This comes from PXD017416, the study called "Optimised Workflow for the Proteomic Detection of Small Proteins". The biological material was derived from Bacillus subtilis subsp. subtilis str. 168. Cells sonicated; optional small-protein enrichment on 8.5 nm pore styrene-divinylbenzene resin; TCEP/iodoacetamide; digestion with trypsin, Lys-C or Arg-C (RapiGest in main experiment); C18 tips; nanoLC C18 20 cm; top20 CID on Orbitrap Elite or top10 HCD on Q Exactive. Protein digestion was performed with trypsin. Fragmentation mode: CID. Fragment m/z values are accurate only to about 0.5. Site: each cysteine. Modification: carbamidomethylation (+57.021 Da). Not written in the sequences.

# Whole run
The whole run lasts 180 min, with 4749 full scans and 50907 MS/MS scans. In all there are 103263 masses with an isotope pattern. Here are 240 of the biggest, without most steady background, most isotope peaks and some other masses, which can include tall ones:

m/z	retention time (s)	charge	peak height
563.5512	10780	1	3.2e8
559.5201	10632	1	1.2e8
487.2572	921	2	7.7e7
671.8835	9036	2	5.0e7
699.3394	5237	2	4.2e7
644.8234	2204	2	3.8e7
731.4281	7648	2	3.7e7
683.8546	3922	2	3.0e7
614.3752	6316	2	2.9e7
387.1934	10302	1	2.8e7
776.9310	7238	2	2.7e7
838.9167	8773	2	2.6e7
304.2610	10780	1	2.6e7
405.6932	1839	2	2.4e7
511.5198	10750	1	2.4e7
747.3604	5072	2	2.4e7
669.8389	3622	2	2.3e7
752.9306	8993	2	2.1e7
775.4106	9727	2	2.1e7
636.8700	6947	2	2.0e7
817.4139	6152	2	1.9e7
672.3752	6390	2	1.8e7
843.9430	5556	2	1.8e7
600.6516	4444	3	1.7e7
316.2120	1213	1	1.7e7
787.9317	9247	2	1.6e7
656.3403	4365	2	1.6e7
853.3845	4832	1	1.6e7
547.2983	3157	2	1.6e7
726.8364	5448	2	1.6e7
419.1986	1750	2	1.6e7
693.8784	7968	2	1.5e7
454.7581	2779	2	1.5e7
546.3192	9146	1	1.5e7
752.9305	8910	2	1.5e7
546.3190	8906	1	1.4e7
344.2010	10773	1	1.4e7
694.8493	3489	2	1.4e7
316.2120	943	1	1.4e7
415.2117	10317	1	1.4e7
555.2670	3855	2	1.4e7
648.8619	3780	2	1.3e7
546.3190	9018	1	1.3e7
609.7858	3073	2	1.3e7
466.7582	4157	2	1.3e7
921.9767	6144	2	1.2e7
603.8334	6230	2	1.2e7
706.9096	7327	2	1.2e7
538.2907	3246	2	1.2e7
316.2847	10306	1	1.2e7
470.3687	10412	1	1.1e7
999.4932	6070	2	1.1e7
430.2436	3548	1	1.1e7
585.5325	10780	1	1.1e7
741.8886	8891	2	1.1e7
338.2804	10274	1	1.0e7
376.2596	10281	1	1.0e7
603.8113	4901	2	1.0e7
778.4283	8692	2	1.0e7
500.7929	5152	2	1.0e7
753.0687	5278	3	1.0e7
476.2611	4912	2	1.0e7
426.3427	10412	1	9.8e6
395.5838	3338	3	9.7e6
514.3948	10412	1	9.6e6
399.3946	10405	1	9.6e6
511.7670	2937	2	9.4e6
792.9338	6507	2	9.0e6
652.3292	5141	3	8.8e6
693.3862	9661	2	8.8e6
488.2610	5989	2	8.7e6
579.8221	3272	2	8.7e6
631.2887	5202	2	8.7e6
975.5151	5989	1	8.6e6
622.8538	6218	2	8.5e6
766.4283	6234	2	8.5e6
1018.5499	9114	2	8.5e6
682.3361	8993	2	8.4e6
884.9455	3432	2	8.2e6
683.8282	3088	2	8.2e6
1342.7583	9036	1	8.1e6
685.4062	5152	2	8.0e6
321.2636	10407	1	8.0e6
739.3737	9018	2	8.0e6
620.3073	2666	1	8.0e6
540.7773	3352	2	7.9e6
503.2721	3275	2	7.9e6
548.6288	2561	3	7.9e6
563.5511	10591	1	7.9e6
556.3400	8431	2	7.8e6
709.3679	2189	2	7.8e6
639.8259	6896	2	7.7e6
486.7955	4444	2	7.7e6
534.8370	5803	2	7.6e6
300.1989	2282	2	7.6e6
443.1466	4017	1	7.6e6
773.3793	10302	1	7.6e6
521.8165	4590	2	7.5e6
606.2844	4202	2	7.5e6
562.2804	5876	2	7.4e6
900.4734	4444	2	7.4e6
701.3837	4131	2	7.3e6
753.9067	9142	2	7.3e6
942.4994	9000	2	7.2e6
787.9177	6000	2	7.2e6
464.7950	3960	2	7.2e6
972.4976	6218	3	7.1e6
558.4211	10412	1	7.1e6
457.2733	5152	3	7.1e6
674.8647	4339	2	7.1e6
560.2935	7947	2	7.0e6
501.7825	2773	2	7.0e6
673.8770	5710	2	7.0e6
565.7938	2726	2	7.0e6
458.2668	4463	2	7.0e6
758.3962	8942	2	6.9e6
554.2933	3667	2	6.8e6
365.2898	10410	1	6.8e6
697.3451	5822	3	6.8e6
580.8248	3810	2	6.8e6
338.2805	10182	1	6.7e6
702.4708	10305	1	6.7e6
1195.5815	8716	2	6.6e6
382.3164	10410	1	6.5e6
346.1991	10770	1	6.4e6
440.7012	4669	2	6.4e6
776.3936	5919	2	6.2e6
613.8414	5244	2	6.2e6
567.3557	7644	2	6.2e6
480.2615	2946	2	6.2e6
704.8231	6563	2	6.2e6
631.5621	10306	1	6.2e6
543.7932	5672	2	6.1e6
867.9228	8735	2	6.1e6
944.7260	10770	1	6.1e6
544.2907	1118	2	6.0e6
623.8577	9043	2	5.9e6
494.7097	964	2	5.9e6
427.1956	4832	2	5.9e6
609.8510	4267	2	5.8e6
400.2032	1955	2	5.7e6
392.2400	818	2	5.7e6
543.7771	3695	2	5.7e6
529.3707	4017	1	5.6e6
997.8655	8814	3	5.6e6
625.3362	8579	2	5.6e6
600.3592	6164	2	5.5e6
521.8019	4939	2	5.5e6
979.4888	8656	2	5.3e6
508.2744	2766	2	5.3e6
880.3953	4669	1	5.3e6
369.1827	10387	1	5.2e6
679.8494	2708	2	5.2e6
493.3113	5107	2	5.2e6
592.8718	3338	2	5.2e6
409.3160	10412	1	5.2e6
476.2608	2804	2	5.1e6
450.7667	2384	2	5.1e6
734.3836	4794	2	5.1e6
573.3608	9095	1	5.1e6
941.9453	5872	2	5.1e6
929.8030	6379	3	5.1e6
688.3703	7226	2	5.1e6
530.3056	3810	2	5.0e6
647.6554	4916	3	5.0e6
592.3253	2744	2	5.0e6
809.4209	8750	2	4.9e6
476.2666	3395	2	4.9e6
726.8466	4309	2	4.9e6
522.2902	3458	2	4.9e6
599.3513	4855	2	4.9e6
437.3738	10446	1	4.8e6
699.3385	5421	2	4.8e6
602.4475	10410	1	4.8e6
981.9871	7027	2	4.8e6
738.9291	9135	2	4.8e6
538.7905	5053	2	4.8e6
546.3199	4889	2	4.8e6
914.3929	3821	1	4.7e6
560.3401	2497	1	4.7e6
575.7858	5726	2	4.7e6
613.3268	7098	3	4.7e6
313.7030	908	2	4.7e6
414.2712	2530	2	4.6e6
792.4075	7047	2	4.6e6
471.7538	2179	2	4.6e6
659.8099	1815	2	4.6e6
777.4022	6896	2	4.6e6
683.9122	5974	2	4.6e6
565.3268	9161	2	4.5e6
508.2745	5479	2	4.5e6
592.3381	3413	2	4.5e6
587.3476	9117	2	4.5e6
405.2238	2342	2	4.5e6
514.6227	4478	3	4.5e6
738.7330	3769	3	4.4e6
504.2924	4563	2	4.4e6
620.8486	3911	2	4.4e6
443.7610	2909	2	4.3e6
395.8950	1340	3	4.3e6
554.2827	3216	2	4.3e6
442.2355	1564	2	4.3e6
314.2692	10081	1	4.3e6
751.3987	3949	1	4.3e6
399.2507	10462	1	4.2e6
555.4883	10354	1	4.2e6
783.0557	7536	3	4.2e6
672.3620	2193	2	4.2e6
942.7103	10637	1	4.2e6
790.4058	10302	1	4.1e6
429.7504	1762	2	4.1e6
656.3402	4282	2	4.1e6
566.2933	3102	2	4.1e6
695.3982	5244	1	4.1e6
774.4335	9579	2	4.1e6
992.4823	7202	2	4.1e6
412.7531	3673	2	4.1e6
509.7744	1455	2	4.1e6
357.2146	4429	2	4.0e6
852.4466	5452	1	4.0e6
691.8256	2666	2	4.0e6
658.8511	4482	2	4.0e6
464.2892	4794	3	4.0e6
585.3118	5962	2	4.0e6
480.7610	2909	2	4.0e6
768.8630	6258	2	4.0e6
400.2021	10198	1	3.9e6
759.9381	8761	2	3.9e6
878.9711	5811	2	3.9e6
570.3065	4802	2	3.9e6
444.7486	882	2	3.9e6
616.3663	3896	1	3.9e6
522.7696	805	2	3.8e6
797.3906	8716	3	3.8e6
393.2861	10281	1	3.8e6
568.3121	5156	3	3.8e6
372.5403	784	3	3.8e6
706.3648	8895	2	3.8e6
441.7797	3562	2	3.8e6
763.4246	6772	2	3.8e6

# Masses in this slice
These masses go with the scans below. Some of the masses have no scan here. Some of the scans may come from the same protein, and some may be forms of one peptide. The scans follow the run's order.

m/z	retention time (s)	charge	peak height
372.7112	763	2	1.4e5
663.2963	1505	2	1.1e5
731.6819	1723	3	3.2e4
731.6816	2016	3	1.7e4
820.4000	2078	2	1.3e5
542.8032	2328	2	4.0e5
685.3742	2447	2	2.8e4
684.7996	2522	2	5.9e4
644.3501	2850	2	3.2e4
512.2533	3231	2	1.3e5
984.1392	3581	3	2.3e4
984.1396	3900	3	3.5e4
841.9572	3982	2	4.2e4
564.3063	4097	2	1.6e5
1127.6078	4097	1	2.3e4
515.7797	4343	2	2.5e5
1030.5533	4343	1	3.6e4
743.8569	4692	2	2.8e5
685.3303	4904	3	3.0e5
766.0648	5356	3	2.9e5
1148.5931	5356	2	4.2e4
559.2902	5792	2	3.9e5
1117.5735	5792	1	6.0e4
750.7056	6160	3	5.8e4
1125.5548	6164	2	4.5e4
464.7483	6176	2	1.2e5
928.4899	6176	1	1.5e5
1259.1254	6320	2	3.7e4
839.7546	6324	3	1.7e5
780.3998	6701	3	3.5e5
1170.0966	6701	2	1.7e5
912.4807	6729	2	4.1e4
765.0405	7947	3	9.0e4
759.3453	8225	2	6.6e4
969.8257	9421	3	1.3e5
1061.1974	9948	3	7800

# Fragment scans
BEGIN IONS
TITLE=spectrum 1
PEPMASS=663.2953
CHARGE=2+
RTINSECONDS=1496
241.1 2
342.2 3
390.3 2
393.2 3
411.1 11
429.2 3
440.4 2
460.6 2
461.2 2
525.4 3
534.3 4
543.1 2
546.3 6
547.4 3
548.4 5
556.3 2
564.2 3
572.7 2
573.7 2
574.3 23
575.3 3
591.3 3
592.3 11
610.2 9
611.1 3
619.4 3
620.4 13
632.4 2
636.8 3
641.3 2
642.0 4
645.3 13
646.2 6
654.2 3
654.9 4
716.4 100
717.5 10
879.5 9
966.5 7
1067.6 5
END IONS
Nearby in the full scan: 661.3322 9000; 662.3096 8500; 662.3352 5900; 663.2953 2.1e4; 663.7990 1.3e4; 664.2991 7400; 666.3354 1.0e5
Suggested sequence: EETSYPASAAGDK
Estimated probability: 0.99
Peak annotations: 716.4 y8, 592.3 b5-H2O, 717.5 y8 isotope, 610.2 b5, 879.5 y9, 966.5 y10, 1067.6 y11, 548.4 y6, 534.3 y11 2+, 342.2 b3-H2O, 429.2 b4-H2O, 619.4 y7, 525.4 y11-H2O 2+, 611.1 b5 isotope, 440.4 y9 2+, 390.3 y4, 461.2 y5

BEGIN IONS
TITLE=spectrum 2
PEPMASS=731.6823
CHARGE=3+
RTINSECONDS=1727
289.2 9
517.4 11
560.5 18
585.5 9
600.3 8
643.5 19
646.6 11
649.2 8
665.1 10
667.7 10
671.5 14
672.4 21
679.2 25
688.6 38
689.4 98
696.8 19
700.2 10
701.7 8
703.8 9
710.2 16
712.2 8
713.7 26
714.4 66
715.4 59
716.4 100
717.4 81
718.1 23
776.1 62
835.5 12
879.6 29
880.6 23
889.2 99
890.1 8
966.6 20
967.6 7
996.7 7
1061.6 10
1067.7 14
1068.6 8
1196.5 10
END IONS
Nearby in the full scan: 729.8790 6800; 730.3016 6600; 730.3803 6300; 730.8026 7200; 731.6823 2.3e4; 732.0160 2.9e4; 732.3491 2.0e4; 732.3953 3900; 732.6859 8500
Suggested sequence: [Carbamyl]-SASKPEPKEETSYPASAAGDK
Estimated probability: 0.35
Peak annotations: 716.4 y8, 889.2 y17 2+, 776.1 y15 2+, 688.6 y20 3+, 879.6 y9, 966.6 y10 or b19 2+, 643.5 b6, 1067.7 y11, 665.1 y19 3+, 1196.5 y12, 289.2 b3, 649.2 b12-H2O 2+, 1068.6 y11 isotope, 996.7 y19 2+

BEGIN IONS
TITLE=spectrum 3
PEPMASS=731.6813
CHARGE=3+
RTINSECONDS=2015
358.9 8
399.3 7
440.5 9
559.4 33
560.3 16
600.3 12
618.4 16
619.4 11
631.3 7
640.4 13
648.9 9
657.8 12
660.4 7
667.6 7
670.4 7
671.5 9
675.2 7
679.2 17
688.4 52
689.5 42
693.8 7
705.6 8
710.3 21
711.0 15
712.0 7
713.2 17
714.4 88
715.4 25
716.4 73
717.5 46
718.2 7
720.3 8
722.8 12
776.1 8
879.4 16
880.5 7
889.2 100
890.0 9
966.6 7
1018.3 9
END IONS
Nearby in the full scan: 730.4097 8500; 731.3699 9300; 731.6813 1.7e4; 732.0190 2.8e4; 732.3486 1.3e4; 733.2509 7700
Suggested sequence: [Carbamyl]-SASKPEPKEETSYPASAAGDK
Estimated probability: 0.30
Alternatives: SASK[Carbamyl]PEPKEETSYPASAAGDK [0.05]
Too few site-determining ions to place the modification firmly.
Peak annotations for the first candidate: 889.2 y17 2+, 716.4 y8, 688.4 y20 3+, 879.4 y9, 657.8 b12 2+, 440.5 y9 2+, 648.9 b12-H2O 2+, 358.9 y8 2+, 776.1 y15 2+, 880.5 y9 isotope, 399.3 b4-H2O

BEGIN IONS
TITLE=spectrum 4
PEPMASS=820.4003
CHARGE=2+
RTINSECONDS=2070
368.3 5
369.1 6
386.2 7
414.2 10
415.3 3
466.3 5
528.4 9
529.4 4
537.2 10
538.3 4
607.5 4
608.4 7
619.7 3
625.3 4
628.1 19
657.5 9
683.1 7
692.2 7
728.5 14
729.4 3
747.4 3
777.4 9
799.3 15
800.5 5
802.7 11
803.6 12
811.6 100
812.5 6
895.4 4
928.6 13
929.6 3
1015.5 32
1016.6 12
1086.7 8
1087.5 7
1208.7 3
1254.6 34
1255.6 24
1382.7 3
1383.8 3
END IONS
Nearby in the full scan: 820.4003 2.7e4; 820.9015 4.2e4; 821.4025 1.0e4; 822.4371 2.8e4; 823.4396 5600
Suggested sequence: QEQPAASEAAENPVAK
Estimated probability: 0.99
Peak annotations: 811.6 prec-H2O 2+, 1254.6 y13, 1015.5 y10, 1255.6 y13 isotope, 628.1 y13 2+, 799.3 y8, 728.5 y7, 928.6 y9, 1016.6 y10 isotope, 537.2 b5-NH3, 414.2 y4, 657.5 y6, 528.4 y5, 1086.7 y11, 386.2 b3, 692.2 y14 2+, 608.4 b6-NH3, 369.1 b3-NH3, 368.3 b3-H2O, 800.5 y8 isotope, 466.3 b4-NH3, 538.3 b5-NH3 isotope, 895.4 b9-NH3, 529.4 y5 isotope, 625.3 b6, 415.3 y4 isotope, 929.6 y9 isotope, 1382.7 y14, 729.4 y7 isotope, 1208.7 b12-H2O

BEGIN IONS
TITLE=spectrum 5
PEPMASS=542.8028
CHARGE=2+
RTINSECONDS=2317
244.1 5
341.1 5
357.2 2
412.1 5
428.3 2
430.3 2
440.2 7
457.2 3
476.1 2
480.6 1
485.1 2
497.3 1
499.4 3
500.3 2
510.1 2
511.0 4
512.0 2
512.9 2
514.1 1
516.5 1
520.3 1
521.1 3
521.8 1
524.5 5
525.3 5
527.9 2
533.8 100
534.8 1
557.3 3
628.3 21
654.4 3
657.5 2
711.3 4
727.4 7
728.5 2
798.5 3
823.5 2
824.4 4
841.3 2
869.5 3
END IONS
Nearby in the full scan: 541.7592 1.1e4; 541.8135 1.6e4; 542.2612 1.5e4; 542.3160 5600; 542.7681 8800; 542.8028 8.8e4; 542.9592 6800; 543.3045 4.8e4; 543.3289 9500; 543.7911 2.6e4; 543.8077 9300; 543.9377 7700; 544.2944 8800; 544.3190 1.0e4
Suggested sequence: QSAAVAEAIPK
Estimated probability: 0.99
Peak annotations: 533.8 prec-H2O 2+, 628.3 y6, 440.2 b5-NH3, 727.4 y7, 244.1 y2, 341.1 b4-NH3, 824.4 b9-NH3, 711.3 b8-NH3, 557.3 y5, 869.5 y9, 798.5 y8, 457.2 b5, 357.2 y3, 428.3 y4, 841.3 b9, 728.5 y7 isotope

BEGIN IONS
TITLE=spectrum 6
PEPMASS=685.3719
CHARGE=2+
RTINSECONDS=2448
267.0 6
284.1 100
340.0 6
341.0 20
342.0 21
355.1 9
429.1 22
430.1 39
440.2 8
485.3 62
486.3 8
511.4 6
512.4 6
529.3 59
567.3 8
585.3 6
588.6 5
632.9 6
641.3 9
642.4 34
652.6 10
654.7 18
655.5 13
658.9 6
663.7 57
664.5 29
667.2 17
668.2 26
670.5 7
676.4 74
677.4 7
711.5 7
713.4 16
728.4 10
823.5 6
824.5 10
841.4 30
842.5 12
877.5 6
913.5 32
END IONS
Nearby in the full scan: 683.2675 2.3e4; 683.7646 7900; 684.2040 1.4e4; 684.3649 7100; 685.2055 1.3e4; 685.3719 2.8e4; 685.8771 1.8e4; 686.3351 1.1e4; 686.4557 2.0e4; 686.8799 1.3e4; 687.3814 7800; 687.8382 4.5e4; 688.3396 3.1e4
Suggested sequence: QSAAVAEAIPK[Carbamyl]NK
Estimated probability: 0.35
Peak annotations: 676.4 prec-H2O 2+, 529.3 y4, 642.4 y5, 913.5 y8, 841.4 b9, 713.4 y6, 842.5 y7, 824.5 b9-NH3 or y7-H2O, 728.4 b8, 440.2 b5-NH3, 340.0 b4-H2O, 823.5 b9-H2O

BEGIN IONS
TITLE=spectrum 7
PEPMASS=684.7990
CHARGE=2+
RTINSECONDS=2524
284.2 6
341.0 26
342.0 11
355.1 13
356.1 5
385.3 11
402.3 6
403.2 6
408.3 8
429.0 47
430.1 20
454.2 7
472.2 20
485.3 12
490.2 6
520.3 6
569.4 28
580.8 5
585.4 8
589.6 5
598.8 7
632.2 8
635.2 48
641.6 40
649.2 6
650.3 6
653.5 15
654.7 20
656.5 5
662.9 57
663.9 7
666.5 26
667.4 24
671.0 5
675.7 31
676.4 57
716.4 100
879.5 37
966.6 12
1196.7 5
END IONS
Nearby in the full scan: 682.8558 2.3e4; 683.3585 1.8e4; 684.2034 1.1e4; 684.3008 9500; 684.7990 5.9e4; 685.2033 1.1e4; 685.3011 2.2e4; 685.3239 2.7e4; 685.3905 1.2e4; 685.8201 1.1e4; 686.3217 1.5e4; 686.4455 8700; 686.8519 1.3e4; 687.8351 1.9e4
Suggested sequence: [Carbamyl]-EETSYPASAAGDK
Estimated probability: 0.35
Peak annotations: 716.4 y8, 635.2 b5-H2O, 879.5 y9, 675.7 prec-H2O 2+, 472.2 b4-H2O, 653.5 b5, 966.6 y10, 385.3 b3-H2O, 598.8 y12 2+, 284.2 b2-H2O, 490.2 b4, 1196.7 y12

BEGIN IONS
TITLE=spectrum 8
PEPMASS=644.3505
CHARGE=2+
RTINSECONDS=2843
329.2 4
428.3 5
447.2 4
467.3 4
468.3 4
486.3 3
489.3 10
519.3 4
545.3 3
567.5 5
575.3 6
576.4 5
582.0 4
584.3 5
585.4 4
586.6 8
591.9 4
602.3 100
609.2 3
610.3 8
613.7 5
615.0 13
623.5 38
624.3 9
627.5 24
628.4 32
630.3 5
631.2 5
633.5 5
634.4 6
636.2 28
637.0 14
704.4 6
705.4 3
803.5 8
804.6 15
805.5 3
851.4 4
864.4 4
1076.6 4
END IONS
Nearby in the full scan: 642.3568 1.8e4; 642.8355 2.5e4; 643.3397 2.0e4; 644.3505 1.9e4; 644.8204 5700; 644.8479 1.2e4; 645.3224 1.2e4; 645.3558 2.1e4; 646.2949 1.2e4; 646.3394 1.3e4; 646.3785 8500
Suggested sequence: SINAVVEGAKEK[Carbamyl]
Estimated probability: 0.30
Alternatives: SINAVVEGAK[Carbamyl]EK [0.10]
Too few site-determining ions to place the modification firmly.
Peak annotations for the first candidate: 636.2 prec-NH3 2+, 803.5 y7, 575.3 y5, 704.4 y6, 567.5 b6-NH3, 584.3 b6, 447.2 y3, 468.3 b5-NH3, 467.3 b5-H2O, 705.4 y6 isotope

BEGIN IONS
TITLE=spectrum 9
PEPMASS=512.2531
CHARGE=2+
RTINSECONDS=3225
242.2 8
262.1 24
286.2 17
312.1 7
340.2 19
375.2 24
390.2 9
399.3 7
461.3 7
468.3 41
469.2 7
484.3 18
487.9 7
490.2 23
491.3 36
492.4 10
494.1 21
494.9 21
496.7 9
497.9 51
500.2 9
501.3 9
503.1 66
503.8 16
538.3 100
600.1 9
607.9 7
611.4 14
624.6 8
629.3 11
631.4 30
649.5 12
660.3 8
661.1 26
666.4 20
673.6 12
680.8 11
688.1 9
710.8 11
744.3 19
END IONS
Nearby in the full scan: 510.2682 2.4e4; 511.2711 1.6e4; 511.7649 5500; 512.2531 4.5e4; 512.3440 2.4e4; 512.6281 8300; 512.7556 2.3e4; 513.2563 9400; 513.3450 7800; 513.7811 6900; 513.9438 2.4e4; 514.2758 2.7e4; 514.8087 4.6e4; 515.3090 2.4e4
Suggested sequence: EDLQYLDK
Estimated probability: 0.99
Peak annotations: 538.3 y4, 503.1 prec-H2O 2+, 468.3 b4-H2O, 631.4 b5-H2O, 375.2 y3, 262.1 y2, 666.4 y5, 340.2 b3-H2O, 744.3 b6-H2O, 390.2 y6 2+

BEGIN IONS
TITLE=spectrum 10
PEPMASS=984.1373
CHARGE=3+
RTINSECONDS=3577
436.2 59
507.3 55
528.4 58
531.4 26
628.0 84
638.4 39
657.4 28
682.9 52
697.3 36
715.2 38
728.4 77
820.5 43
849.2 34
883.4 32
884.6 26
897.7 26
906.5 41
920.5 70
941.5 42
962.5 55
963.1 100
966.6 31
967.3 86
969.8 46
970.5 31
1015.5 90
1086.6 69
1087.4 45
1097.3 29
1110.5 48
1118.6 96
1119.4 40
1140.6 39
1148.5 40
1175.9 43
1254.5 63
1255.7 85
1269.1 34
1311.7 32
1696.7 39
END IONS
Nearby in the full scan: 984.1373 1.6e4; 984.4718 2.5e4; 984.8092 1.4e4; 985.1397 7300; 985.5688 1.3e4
Relative to scan 4, the neutral mass is about 1310.60 Da heavier. Shared peaks include scan 4's y5, y6, y7, y10, y11, y13 and y13 2+. Shifted by that mass: scan 4's b3 to 1696.7 (b15 here).
Suggested sequence: IETEGANPAEQK[Carbamyl]QEQPAASEAAENPVAK
Estimated probability: 0.85
Peak annotations: 1118.6 y21 2+, 1015.5 y10, 628.0 y13 2+, 728.4 y7, 1086.6 y11, 1254.5 y13, 528.4 y5, 969.8 y18 2+, 1087.4 y11 isotope, 1175.9 y22 2+, 820.5 y16 2+, 1140.6 b11, 1696.7 b15, 715.2 b7, 849.2 b15 2+, 1269.1 b24 2+, 883.4 b9, 1311.7 b12, 657.4 y6

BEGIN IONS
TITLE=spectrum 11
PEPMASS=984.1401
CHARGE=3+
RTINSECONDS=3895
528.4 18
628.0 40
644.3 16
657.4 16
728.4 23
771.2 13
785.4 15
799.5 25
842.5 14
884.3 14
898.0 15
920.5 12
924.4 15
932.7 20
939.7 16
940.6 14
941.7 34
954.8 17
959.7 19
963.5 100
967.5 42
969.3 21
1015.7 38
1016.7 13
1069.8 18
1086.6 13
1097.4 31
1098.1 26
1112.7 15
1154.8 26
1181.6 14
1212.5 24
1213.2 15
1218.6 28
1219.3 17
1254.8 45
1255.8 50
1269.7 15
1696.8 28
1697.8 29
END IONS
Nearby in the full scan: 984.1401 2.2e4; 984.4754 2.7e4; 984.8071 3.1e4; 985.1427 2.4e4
Suggested sequence: [Carbamyl]-IETEGANPAEQKQEQPAASEAAENPVAK
Estimated probability: 0.30
Peak annotations: 1254.8 y13, 628.0 y13 2+, 1015.7 y10, 1097.4 y21 2+, 1697.8 b15 isotope, 1696.8 b15, 1218.6 y24 2+, 799.5 y8, 1212.5 b23 2+, 728.4 y7, 959.7 b18-H2O 2+, 528.4 y5, 939.7 y18-H2O 2+, 644.3 b6, 657.4 y6, 924.4 b17-NH3 2+ or b17-H2O 2+, 785.4 b14 2+, 884.3 y17 2+, 1016.7 y10 isotope, 1086.6 y11

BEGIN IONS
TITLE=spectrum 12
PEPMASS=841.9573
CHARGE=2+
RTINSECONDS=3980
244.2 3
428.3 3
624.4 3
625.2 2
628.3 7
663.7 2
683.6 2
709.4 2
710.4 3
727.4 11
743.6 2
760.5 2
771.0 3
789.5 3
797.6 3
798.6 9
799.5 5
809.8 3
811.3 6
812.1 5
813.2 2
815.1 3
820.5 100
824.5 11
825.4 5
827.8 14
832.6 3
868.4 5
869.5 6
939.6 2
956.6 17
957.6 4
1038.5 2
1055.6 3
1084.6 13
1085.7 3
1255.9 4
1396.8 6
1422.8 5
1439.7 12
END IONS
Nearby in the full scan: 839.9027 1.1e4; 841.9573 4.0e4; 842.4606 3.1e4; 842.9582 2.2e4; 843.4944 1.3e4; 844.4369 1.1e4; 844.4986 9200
Against scan 5, this peptide measures about 598.31 Da heavier. Shared peaks include scan 5's y2, y8 and y9. Moved by the same mass: that scan's b5 to 1055.6 (b10 here), b9 to 1439.7 (b14 here).
Suggested sequence: IGEQK[Carbamyl]QSAAVAEAIPK
Estimated probability: 0.50
Alternatives: [Carbamyl]-IGEQKQSAAVAEAIPK [0.40]
Too few site-determining ions to place the modification firmly.
Peak annotations for the first candidate: 956.6 y10 or b9, 1084.6 y11, 1439.7 b14, 727.4 b6 or y7, 798.6 y8, 869.5 y9, 1422.8 b14-NH3, 868.4 b8-NH3, 799.5 y8 isotope, 1085.7 y11 isotope, 1055.6 b10, 244.2 y2, 1038.5 b10-NH3

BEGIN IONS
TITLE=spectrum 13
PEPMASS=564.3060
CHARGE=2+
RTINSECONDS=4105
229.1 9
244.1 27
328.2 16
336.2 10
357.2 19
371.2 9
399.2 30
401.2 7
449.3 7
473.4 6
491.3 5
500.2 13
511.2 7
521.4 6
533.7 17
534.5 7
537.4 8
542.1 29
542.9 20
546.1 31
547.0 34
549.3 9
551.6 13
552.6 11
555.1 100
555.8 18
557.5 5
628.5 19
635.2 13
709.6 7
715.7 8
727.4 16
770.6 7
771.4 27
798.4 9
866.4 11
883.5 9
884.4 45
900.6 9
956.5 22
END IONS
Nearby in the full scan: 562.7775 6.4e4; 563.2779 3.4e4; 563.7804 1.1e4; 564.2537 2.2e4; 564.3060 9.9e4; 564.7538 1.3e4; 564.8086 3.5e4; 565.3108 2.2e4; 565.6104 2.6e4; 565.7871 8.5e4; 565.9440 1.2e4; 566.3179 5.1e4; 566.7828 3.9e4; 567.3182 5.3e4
Compared with scan 5, this peptide measures about 43.01 Da heavier. Recurring here: that scan's y2, y3, y5, y6, y7 and y8. Moved by the same mass: that scan's b5 to 500.2, b9 to 884.4.
Suggested sequence: [Carbamyl]-QSAAVAEAIPK
Estimated probability: 0.90
Peak annotations: 555.1 prec-H2O 2+, 884.4 b9, 771.4 b8, 244.1 y2, 956.5 y10, 357.2 y3, 628.5 y6, 727.4 y7, 500.2 b5, 866.4 b9-H2O, 798.4 y8, 401.2 b4, 557.5 y5

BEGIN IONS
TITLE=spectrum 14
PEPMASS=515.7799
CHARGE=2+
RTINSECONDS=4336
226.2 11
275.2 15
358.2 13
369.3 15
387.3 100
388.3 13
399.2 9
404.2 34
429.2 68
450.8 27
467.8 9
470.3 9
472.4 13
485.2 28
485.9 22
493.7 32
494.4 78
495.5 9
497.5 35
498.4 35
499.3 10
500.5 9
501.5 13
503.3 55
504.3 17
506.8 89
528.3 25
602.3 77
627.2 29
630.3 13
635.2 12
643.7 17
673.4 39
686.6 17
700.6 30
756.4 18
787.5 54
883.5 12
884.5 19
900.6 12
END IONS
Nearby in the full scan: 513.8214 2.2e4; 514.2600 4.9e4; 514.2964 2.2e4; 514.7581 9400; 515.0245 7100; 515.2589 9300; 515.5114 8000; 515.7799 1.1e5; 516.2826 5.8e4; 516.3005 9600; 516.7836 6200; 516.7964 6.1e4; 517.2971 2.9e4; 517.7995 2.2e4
Suggested sequence: [Carbamyl]-SINAVVEGAK
Estimated probability: 0.90
Peak annotations: 506.8 prec-H2O 2+, 602.3 y6, 429.2 b4, 503.3 y5, 787.5 y8, 673.4 y7, 404.2 y4, 627.2 b6, 450.8 y9 2+, 528.3 b5, 884.5 b9, 756.4 b7, 504.3 y5 isotope, 275.2 y3, 358.2 b3, 883.5 y9-NH3, 900.6 y9, 226.2 b2-H2O

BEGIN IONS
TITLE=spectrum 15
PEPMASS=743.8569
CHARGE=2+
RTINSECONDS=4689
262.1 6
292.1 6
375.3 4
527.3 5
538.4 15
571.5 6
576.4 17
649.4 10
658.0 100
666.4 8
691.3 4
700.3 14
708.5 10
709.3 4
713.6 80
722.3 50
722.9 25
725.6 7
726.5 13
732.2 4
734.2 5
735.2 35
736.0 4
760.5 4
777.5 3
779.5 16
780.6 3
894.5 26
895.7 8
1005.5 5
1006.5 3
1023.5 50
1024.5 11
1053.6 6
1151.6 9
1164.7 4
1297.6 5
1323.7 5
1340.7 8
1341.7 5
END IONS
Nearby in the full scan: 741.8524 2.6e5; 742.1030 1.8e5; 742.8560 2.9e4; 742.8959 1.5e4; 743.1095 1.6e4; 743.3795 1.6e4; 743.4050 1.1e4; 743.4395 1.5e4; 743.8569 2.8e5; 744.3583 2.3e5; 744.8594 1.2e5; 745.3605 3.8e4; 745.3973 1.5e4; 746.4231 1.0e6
Against scan 9, this peptide measures about 463.21 Da heavier. Recurring here: that scan's y2, y3, y4 and y5.
Suggested sequence: [Carbamyl]-EYKEDLQYLDK
Estimated probability: 0.90
Peak annotations: 658.0 y10 2+, 1023.5 y8, 735.2 prec-H2O 2+, 894.5 y7, 576.4 y9 2+, 779.5 y6, 538.4 y4, 1024.5 y8 isotope, 649.4 y5-NH3, 708.5 b5, 1151.6 y9, 895.7 y7 isotope, 1340.7 b10, 666.4 y5, 262.1 y2, 1341.7 b10 isotope, 1297.6 y10-NH3, 1005.5 y8-H2O, 1323.7 b10-NH3, 375.3 y3, 709.3 b5 isotope, 691.3 b5-NH3, 780.6 y6 isotope

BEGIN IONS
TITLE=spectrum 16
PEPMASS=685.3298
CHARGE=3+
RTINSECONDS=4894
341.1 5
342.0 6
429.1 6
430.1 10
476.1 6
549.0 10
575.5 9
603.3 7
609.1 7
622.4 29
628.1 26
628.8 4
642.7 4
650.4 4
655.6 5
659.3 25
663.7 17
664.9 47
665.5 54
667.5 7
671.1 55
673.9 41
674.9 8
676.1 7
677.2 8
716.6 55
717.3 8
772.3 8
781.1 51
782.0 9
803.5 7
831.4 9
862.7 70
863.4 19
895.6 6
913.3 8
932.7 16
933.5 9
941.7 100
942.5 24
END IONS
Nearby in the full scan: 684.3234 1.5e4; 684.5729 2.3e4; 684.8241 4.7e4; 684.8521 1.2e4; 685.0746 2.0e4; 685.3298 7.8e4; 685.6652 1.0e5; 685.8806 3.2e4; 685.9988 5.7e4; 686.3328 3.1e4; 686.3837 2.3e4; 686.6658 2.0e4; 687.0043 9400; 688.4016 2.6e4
Suggested sequence: [Carbamyl]-EGTYEGMFRHNINTITK
Estimated probability: 0.80
Peak annotations: 941.7 y16 2+, 862.7 y14 2+, 716.6 y12 2+, 781.1 y13 2+, 622.4 y10 2+, 628.1 y16 3+, 549.0 y9 2+ or b9-H2O 2+, 575.5 y14 3+, 913.3 y15 2+, 609.1 y15 3+, 803.5 y7, 476.1 b4-H2O

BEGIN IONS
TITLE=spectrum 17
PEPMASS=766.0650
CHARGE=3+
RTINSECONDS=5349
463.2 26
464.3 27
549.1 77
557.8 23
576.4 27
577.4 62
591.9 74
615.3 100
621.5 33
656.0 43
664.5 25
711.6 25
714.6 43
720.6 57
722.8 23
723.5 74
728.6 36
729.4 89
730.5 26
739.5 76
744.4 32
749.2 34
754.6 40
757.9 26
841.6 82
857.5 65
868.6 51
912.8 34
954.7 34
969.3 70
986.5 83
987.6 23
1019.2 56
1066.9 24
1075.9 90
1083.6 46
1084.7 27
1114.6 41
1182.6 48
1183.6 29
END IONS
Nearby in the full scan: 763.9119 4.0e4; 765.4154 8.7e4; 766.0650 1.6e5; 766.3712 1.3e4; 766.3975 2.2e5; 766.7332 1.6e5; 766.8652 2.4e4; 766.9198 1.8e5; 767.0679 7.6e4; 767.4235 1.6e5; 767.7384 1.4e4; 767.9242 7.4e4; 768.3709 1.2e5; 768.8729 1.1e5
Suggested sequence: DIQRLIETGGVQEQNPEELK
Estimated probability: 0.99
Peak annotations: 615.3 y5, 1075.9 b19 2+, 729.4 y6, 986.5 y8, 841.6 b15 2+, 739.5 b6, 591.9 b11 2+, 857.5 y7, 720.6 b13 2+, 1019.2 b18 2+, 868.6 b7, 1182.6 b11, 1083.6 b10, 656.0 b12 2+, 1114.6 y9, 954.7 b17 2+, 1183.6 b11 isotope, 1084.7 b10 isotope, 730.5 y6 isotope, 664.5 y12 2+, 1066.9 b19-H2O 2+, 557.8 y9 2+, 987.6 y8 isotope

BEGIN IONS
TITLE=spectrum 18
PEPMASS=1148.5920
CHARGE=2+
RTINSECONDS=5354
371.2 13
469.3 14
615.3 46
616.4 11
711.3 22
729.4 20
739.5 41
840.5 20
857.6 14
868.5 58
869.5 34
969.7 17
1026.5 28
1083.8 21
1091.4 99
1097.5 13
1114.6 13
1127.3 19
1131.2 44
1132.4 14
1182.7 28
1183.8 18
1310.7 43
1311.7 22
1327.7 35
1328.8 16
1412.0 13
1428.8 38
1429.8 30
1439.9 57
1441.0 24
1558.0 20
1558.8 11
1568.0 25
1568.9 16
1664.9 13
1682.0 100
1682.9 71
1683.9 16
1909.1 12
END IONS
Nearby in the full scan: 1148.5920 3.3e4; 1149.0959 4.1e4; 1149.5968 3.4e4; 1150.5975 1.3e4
The same neutral mass as scan 17, in a different charge state and at about the same time. Recurring here: scan 17's b6, b7, b10, b11, y5, y6, y7 and y9.
Suggested sequence: DIQRLIETGGVQEQNPEELK
Estimated probability: 0.99
Peak annotations: 1682.0 b15, 1091.4 y19 2+, 1682.9 b15 isotope, 868.5 b7, 1439.9 b13, 615.3 y5, 1310.7 b12, 739.5 b6, 1428.8 y13, 1327.7 y12, 869.5 b7 isotope, 1429.8 y13 isotope, 1026.5 b9, 1182.7 b11, 1568.0 b14, 1441.0 b13 isotope, 1311.7 b12 isotope, 1083.8 b10, 729.4 y6, 1558.0 y14, 840.5 a7 or y7-NH3, 1183.8 b11 isotope, 969.7 b8, 1328.8 y12 isotope, 1568.9 b14 isotope, 857.6 y7, 1097.5 y9-NH3, 1664.9 b15-NH3, 371.2 y3-H2O, 1114.6 y9, 616.4 y5 isotope

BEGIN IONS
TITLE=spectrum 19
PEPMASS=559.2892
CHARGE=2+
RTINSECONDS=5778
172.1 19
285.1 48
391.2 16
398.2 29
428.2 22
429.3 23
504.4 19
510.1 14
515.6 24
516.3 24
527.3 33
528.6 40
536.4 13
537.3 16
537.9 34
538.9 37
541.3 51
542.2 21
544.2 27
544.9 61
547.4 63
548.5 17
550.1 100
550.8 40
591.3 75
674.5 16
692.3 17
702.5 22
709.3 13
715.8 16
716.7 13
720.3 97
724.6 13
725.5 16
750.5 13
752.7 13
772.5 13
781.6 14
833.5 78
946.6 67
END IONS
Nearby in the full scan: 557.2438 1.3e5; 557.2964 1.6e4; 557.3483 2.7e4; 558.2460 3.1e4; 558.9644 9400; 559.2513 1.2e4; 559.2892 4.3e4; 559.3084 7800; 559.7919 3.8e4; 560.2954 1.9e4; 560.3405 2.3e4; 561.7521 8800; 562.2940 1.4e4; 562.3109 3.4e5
Suggested sequence: [Carbamyl]-QILESIDEK
Estimated probability: 0.90
Peak annotations: 550.1 prec-H2O 2+, 720.3 y6, 833.5 y7, 591.3 y5, 946.6 y8, 285.1 b2, 527.3 b4, 398.2 b3, 172.1 b1, 504.4 y4, 391.2 y3, 709.3 b6-H2O

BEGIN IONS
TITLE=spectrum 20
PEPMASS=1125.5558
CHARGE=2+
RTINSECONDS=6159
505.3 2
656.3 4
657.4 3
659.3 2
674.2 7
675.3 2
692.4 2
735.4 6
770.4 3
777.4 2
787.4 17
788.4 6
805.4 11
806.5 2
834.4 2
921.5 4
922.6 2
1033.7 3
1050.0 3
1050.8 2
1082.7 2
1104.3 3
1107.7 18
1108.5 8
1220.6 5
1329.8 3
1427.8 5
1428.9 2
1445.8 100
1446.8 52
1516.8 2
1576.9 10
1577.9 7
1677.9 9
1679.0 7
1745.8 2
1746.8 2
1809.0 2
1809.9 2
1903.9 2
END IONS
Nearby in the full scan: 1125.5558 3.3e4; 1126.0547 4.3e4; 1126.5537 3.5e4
Suggested sequence: AIEQMTMPQLGESVTEGTISK
Estimated probability: 0.99
Peak annotations: 1445.8 y14, 1446.8 y14 isotope, 1107.7 y11, 787.4 b7-H2O, 805.4 b7, 1576.9 y15, 1677.9 y16, 1108.5 y11 isotope, 1577.9 y15 isotope, 1679.0 y16 isotope, 735.4 y7, 1427.8 y14-H2O, 1220.6 y12, 921.5 y9, 656.3 b6-H2O, 1329.8 b12, 834.4 y8, 1428.9 y14-H2O isotope, 1903.9 b18, 1809.0 y17, 922.6 y9 isotope, 505.3 y5, 777.4 a7, 806.5 b7 isotope, 1809.9 y17 isotope, 1745.8 b16

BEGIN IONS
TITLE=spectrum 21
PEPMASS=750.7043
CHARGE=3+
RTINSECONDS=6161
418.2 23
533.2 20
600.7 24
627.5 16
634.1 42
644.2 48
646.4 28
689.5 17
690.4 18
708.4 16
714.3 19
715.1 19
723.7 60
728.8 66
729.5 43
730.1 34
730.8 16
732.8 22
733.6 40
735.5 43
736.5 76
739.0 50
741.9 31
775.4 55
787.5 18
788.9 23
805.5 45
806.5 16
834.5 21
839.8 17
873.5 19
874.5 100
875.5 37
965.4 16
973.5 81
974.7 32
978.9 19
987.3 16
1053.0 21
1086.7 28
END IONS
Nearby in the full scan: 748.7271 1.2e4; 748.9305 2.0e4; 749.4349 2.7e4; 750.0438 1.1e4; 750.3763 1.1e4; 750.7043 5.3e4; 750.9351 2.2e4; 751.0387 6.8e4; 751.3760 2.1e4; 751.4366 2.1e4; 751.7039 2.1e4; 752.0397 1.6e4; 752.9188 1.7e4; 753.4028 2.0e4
The same neutral mass as scan 20, at another charge and at about the same time. Shared peaks include scan 20's b7, y7 and y8.
Suggested sequence: AIEQMTMPQLGESVTEGTISK
Estimated probability: 0.90
Peak annotations: 723.7 y14 2+, 805.5 b7, 735.5 y7, 634.1 y6, 646.4 a6, 600.7 b11 2+, 788.9 y15 2+, 834.5 y8, 873.5 b16 2+, 787.5 b7-H2O, 839.8 y16 2+, 806.5 b7 isotope

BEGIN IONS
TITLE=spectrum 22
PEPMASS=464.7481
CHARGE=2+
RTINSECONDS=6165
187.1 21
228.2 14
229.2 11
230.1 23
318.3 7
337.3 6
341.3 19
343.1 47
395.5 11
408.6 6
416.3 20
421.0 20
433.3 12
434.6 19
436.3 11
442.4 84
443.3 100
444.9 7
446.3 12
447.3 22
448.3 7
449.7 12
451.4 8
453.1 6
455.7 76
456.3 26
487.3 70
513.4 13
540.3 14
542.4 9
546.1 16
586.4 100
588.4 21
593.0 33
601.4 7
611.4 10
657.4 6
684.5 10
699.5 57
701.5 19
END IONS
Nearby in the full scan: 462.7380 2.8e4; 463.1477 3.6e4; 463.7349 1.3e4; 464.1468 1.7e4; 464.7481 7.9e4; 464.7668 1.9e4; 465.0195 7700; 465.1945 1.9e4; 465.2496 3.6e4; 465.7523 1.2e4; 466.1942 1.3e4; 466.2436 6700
Suggested sequence: [Carbamyl]-WLVAPGDK
Estimated probability: 0.90
Peak annotations: 586.4 y6, 442.4 b3, 455.7 prec-H2O 2+, 487.3 y5, 699.5 y7, 343.1 b2, 230.1 b1, 416.3 y4, 513.4 b4

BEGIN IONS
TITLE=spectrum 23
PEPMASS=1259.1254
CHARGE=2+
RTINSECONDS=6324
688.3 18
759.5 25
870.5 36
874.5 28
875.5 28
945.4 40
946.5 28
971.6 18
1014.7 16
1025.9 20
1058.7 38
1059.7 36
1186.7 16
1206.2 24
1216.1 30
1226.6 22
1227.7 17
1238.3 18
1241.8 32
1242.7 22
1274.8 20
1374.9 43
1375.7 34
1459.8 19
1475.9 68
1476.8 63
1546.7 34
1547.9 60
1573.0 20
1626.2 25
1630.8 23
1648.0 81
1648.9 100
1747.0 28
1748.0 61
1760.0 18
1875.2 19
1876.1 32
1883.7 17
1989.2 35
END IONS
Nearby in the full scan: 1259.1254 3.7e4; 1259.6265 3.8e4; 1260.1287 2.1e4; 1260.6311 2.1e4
Suggested sequence: SADQQLQVTATTSQIADAAENIGGK
Estimated probability: 0.99
Peak annotations: 1648.9 y17 isotope, 1648.0 y17, 1475.9 y15, 1476.8 y15 isotope, 1374.9 y14, 945.4 y10, 1058.7 y11, 870.5 b8, 1546.7 y16, 1375.7 y14 isotope, 1747.0 y18, 874.5 y9, 946.5 y10 isotope, 759.5 y8, 1630.8 y17-NH3, 1226.6 b12-H2O, 1573.0 b15, 1459.8 b14, 1875.2 y19, 688.3 y7, 971.6 b9, 1186.7 y12, 1014.7 a10

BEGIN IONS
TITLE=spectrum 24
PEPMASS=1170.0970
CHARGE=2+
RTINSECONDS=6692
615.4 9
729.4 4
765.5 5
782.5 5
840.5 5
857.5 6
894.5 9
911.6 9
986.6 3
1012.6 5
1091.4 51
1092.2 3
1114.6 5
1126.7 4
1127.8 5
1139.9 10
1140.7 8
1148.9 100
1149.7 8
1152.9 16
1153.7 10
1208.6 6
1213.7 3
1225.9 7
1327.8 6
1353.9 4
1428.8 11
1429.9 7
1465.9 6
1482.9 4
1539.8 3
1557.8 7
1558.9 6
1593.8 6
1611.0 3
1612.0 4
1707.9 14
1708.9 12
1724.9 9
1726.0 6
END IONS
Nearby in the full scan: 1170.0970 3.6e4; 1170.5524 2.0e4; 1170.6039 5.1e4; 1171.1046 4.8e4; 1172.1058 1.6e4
Relative to scan 17, the neutral mass is about 43.01 Da heavier. The peaks in common include scan 17's y5, y6, y7, y8 and y9. Shifted by that mass: that scan's b6 to 782.5, b7 to 911.6, b10 to 1126.7, b11 to 1225.9.
Suggested sequence: [Carbamyl]-DIQRLIETGGVQEQNPEELK
Estimated probability: 0.85
Peak annotations: 1091.4 y19 2+, 1707.9 b15-NH3, 1708.9 b15-NH3 isotope, 1428.8 y13, 911.6 b7, 615.4 y5, 1724.9 b15, 894.5 b7-NH3, 1429.9 y13 isotope, 1557.8 y14, 1225.9 b11, 1327.8 y12, 1465.9 b13-NH3, 857.5 y7, 1726.0 b15 isotope, 1558.9 y14 isotope, 1208.6 b11-NH3, 1593.8 b14-NH3, 840.5 y7-NH3, 1114.6 y9, 782.5 b6, 765.5 b6-NH3, 1012.6 b8, 1482.9 b13, 1353.9 b12, 1126.7 b10, 729.4 y6, 1213.7 y10, 1611.0 b14, 986.6 y8, 1539.8 y14-H2O

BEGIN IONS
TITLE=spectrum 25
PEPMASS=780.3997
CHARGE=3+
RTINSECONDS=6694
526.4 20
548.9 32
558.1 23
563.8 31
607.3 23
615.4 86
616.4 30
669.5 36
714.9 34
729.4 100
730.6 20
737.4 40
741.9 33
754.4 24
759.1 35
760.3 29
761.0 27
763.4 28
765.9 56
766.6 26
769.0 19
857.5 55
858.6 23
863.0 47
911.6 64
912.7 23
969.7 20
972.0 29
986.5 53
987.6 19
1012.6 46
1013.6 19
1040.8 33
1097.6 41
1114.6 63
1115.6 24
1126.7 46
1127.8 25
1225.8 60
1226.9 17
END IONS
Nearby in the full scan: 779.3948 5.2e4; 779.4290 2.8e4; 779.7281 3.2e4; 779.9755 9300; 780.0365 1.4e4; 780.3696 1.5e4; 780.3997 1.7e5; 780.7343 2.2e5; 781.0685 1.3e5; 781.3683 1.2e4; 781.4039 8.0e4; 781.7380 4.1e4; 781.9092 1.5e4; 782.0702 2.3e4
The same neutral mass as scan 24, in a different charge state and at about the same time. Recurring here: scan 24's b8, b10, b11, y5, y6, y7, y8 and y9.
Suggested sequence: [Carbamyl]-DIQRLIETGGVQEQNPEELK
Estimated probability: 0.55
Peak annotations: 729.4 y6, 615.4 y5, 911.6 b7 or b16 2+, 1114.6 y9, 1225.8 b11, 857.5 y7, 986.5 y8, 863.0 b15 2+, 1126.7 b10, 1012.6 b8, 669.5 b5, 714.9 y13 2+, 1040.8 b18 2+, 741.9 b13 2+, 563.8 b10 2+, 616.4 y5 isotope, 1127.8 b10 isotope, 1115.6 y9 isotope, 858.6 y7 isotope, 607.3 y10 2+, 730.6 y6 isotope, 987.6 y8 isotope, 1013.6 b8 isotope, 1226.9 b11 isotope

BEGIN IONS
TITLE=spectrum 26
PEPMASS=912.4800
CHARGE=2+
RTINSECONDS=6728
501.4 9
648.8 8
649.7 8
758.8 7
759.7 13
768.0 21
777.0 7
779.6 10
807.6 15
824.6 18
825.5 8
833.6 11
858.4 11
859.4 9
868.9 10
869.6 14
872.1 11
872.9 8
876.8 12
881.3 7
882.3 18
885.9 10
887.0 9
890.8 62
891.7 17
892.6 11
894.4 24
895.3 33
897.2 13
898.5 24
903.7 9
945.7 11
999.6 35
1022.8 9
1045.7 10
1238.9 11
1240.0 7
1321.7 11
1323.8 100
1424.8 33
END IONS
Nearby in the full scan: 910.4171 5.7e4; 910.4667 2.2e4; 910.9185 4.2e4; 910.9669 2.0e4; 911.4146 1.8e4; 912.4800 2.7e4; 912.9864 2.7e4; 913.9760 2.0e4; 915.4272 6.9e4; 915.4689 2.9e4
Suggested sequence: SALQTPNIGYYLNLEK
Estimated probability: 0.99
Peak annotations: 1323.8 y11, 999.6 y8, 1424.8 y12, 882.3 b9, 824.6 y14-H2O 2+, 807.6 b8-H2O, 833.6 y14 2+, 1321.7 b12, 779.6 y6, 1045.7 b10, 501.4 b5, 903.7 prec-H2O 2+, 777.0 y13 2+

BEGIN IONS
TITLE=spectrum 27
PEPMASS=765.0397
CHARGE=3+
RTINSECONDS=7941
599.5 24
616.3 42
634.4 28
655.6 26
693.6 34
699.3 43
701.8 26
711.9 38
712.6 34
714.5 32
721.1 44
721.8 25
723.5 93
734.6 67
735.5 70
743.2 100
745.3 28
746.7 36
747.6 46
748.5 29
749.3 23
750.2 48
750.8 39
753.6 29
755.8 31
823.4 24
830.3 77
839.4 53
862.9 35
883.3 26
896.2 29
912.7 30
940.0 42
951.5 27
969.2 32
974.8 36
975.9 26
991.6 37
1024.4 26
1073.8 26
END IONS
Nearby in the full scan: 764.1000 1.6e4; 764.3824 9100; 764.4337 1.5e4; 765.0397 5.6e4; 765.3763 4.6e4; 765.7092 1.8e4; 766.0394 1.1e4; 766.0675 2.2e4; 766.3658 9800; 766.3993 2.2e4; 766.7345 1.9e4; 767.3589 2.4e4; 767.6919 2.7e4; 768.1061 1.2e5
Suggested sequence: [Carbamyl]-AIEQMTMPQLGESVTEGTISK
Estimated probability: 0.40
Peak annotations: 723.5 y14 2+, 830.3 b15 2+ or b7-H2O, 735.5 y7, 839.4 y16 2+, 616.3 b5, 969.2 y18 2+, 634.4 y6

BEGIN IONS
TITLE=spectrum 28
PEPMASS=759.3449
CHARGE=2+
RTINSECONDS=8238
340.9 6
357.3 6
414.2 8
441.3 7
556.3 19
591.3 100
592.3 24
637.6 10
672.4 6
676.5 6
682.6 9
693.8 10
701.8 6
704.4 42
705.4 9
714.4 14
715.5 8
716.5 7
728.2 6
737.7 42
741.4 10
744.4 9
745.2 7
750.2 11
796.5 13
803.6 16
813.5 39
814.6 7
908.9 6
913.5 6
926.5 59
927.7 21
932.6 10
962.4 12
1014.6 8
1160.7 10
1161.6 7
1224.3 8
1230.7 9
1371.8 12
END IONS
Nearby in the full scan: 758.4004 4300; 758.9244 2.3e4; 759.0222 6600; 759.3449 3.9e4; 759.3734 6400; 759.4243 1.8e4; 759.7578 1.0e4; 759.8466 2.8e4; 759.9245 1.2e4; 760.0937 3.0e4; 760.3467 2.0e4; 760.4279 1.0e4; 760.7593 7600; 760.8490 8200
Suggested sequence: [Carbamyl]-MISETEEVDFFK
Estimated probability: 0.35
Peak annotations: 556.3 y4, 962.4 b8, 1371.8 b11, 750.2 prec-H2O 2+, 1230.7 y10, 1014.6 y8, 441.3 y3, 913.5 y7, 672.4 y11 2+, 357.3 b3-H2O

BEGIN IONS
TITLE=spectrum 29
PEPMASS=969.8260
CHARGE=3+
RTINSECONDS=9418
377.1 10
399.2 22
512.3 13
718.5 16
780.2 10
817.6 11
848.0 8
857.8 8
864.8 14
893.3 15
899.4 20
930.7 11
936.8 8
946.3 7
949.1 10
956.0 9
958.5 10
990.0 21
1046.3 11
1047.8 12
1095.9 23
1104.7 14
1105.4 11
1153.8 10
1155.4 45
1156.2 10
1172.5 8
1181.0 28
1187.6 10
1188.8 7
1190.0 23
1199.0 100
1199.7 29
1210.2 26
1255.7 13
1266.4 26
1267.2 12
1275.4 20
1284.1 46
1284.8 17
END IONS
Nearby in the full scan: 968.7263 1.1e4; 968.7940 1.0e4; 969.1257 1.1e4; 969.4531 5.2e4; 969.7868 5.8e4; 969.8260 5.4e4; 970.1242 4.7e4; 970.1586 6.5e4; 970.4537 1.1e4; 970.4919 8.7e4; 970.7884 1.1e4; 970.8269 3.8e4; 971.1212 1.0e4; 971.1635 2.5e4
Suggested sequence: [Carbamyl]-GLQGLSTDSDYGLRDVQELVDLLTEK
Estimated probability: 0.40
Peak annotations: 1199.0 y21 2+, 1284.1 y23 2+, 1155.4 y20 2+, 1266.4 b23 2+, 1095.9 b20 2+ or y19-H2O 2+, 399.2 b4, 718.5 y6, 1104.7 y19 2+, 864.8 y15 2+, 512.3 b5, 817.6 y7, 930.7 y8, 1046.3 b19 2+, 377.1 y3, 1187.6 y10, 936.8 y25 3+, 1188.8 y10 isotope, 946.3 y16 2+

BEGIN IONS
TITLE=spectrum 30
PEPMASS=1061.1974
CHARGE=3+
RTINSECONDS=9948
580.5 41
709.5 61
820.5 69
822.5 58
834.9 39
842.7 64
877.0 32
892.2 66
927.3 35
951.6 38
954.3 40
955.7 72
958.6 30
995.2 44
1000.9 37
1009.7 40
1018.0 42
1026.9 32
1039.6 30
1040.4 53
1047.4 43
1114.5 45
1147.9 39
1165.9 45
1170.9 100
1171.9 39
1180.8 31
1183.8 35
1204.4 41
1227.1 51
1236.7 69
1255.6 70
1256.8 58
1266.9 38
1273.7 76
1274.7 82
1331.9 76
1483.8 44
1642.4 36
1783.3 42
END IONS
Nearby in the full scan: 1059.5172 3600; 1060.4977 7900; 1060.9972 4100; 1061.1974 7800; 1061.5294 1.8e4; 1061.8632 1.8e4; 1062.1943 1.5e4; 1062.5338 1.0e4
Suggested sequence: [Carbamyl]-TFDPHVWFSIPLWIYAVDEIEAQFSK
Estimated probability: 0.30
Peak annotations: 1273.7 b10, 1236.7 y11, 892.2 b14 2+, 709.5 y6, 822.5 y7, 1165.9 y10, 1483.8 b12, 580.5 y5, 951.6 y8, 1180.8 b19 2+

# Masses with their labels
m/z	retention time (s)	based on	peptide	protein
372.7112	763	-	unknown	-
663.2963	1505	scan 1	EETSYPASAAGDK	bfmBB
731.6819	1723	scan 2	[Carbamyl]-SASKPEPKEETSYPASAAGDK (only a guess)	bfmBB, if the peptide is right
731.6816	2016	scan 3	[Carbamyl]-SASKPEPKEETSYPASAAGDK (only a guess)	bfmBB, if the peptide is right
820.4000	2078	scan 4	QEQPAASEAAENPVAK	bfmBB
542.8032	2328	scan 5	QSAAVAEAIPK	mntA
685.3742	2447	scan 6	QSAAVAEAIPK[Carbamyl]NK (only a guess)	mntA, if the peptide is right
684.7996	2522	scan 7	[Carbamyl]-EETSYPASAAGDK (only a guess)	bfmBB, if the peptide is right
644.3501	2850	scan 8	SINAVVEGAKEK[Carbamyl] (only a guess)	mntA, if the peptide is right
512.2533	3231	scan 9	EDLQYLDK	mntA
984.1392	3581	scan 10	IETEGANPAEQK[Carbamyl]QEQPAASEAAENPVAK	bfmBB
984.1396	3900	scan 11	[Carbamyl]-IETEGANPAEQKQEQPAASEAAENPVAK (only a guess)	bfmBB, if the peptide is right
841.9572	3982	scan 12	IGEQK[Carbamyl]QSAAVAEAIPK (site uncertain)	mntA
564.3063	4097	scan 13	[Carbamyl]-QSAAVAEAIPK	mntA
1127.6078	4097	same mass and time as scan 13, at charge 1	[Carbamyl]-QSAAVAEAIPK	mntA
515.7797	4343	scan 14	[Carbamyl]-SINAVVEGAK	mntA
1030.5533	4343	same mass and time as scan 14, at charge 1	[Carbamyl]-SINAVVEGAK	mntA
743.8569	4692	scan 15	[Carbamyl]-EYKEDLQYLDK	mntA
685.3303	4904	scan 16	[Carbamyl]-EGTYEGMFRHNINTITK (uncertain)	mntA, if the peptide is right
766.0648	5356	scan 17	DIQRLIETGGVQEQNPEELK	bfmBB
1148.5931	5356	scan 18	DIQRLIETGGVQEQNPEELK	bfmBB
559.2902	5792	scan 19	[Carbamyl]-QILESIDEK	bfmBB
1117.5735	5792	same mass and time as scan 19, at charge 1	[Carbamyl]-QILESIDEK	bfmBB
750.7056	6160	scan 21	AIEQMTMPQLGESVTEGTISK	bfmBB
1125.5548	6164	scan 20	AIEQMTMPQLGESVTEGTISK	bfmBB
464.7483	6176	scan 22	[Carbamyl]-WLVAPGDK	bfmBB
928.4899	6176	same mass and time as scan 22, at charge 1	[Carbamyl]-WLVAPGDK	bfmBB
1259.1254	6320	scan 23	SADQQLQVTATTSQIADAAENIGGK	mntA
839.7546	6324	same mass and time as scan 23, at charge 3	SADQQLQVTATTSQIADAAENIGGK	mntA
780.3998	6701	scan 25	[Carbamyl]-DIQRLIETGGVQEQNPEELK (uncertain)	bfmBB, if the peptide is right
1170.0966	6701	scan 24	[Carbamyl]-DIQRLIETGGVQEQNPEELK	bfmBB
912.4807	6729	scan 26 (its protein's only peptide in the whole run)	SALQTPNIGYYLNLEK	araR (rests on one peptide)
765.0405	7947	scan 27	[Carbamyl]-AIEQMTMPQLGESVTEGTISK (only a guess)	bfmBB, if the peptide is right
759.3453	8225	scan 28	[Carbamyl]-MISETEEVDFFK (only a guess)	ymcA, if the peptide is right
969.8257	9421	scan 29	[Carbamyl]-GLQGLSTDSDYGLRDVQELVDLLTEK (only a guess)	mntA, if the peptide is right
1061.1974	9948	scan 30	[Carbamyl]-TFDPHVWFSIPLWIYAVDEIEAQFSK (only a guess)	mntA, if the peptide is right

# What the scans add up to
- Scans 1, 4, 10, 17, 18, 19, 20, 21, 22 and 24: 7 peptides of Lipoamide acyltransferase component of branched-chain alpha-keto acid dehydrogenase complex (bfmBB, P37942). These scans cover residues 2-30, 77-104, 148-167, 183-195 and 412-420 of its 424 residues. Scans 2, 3, 7, 11, 25 and 27 may belong here too.
- Scans 5, 9, 12, 13, 14, 15 and 23: 6 peptides of Manganese-binding lipoprotein MntA (mntA, O34385). These scans cover residues 27-51, 102-117, 168-178 and 254-263 of its 306 residues. Scans 6, 8, 16, 29 and 30 may belong here too.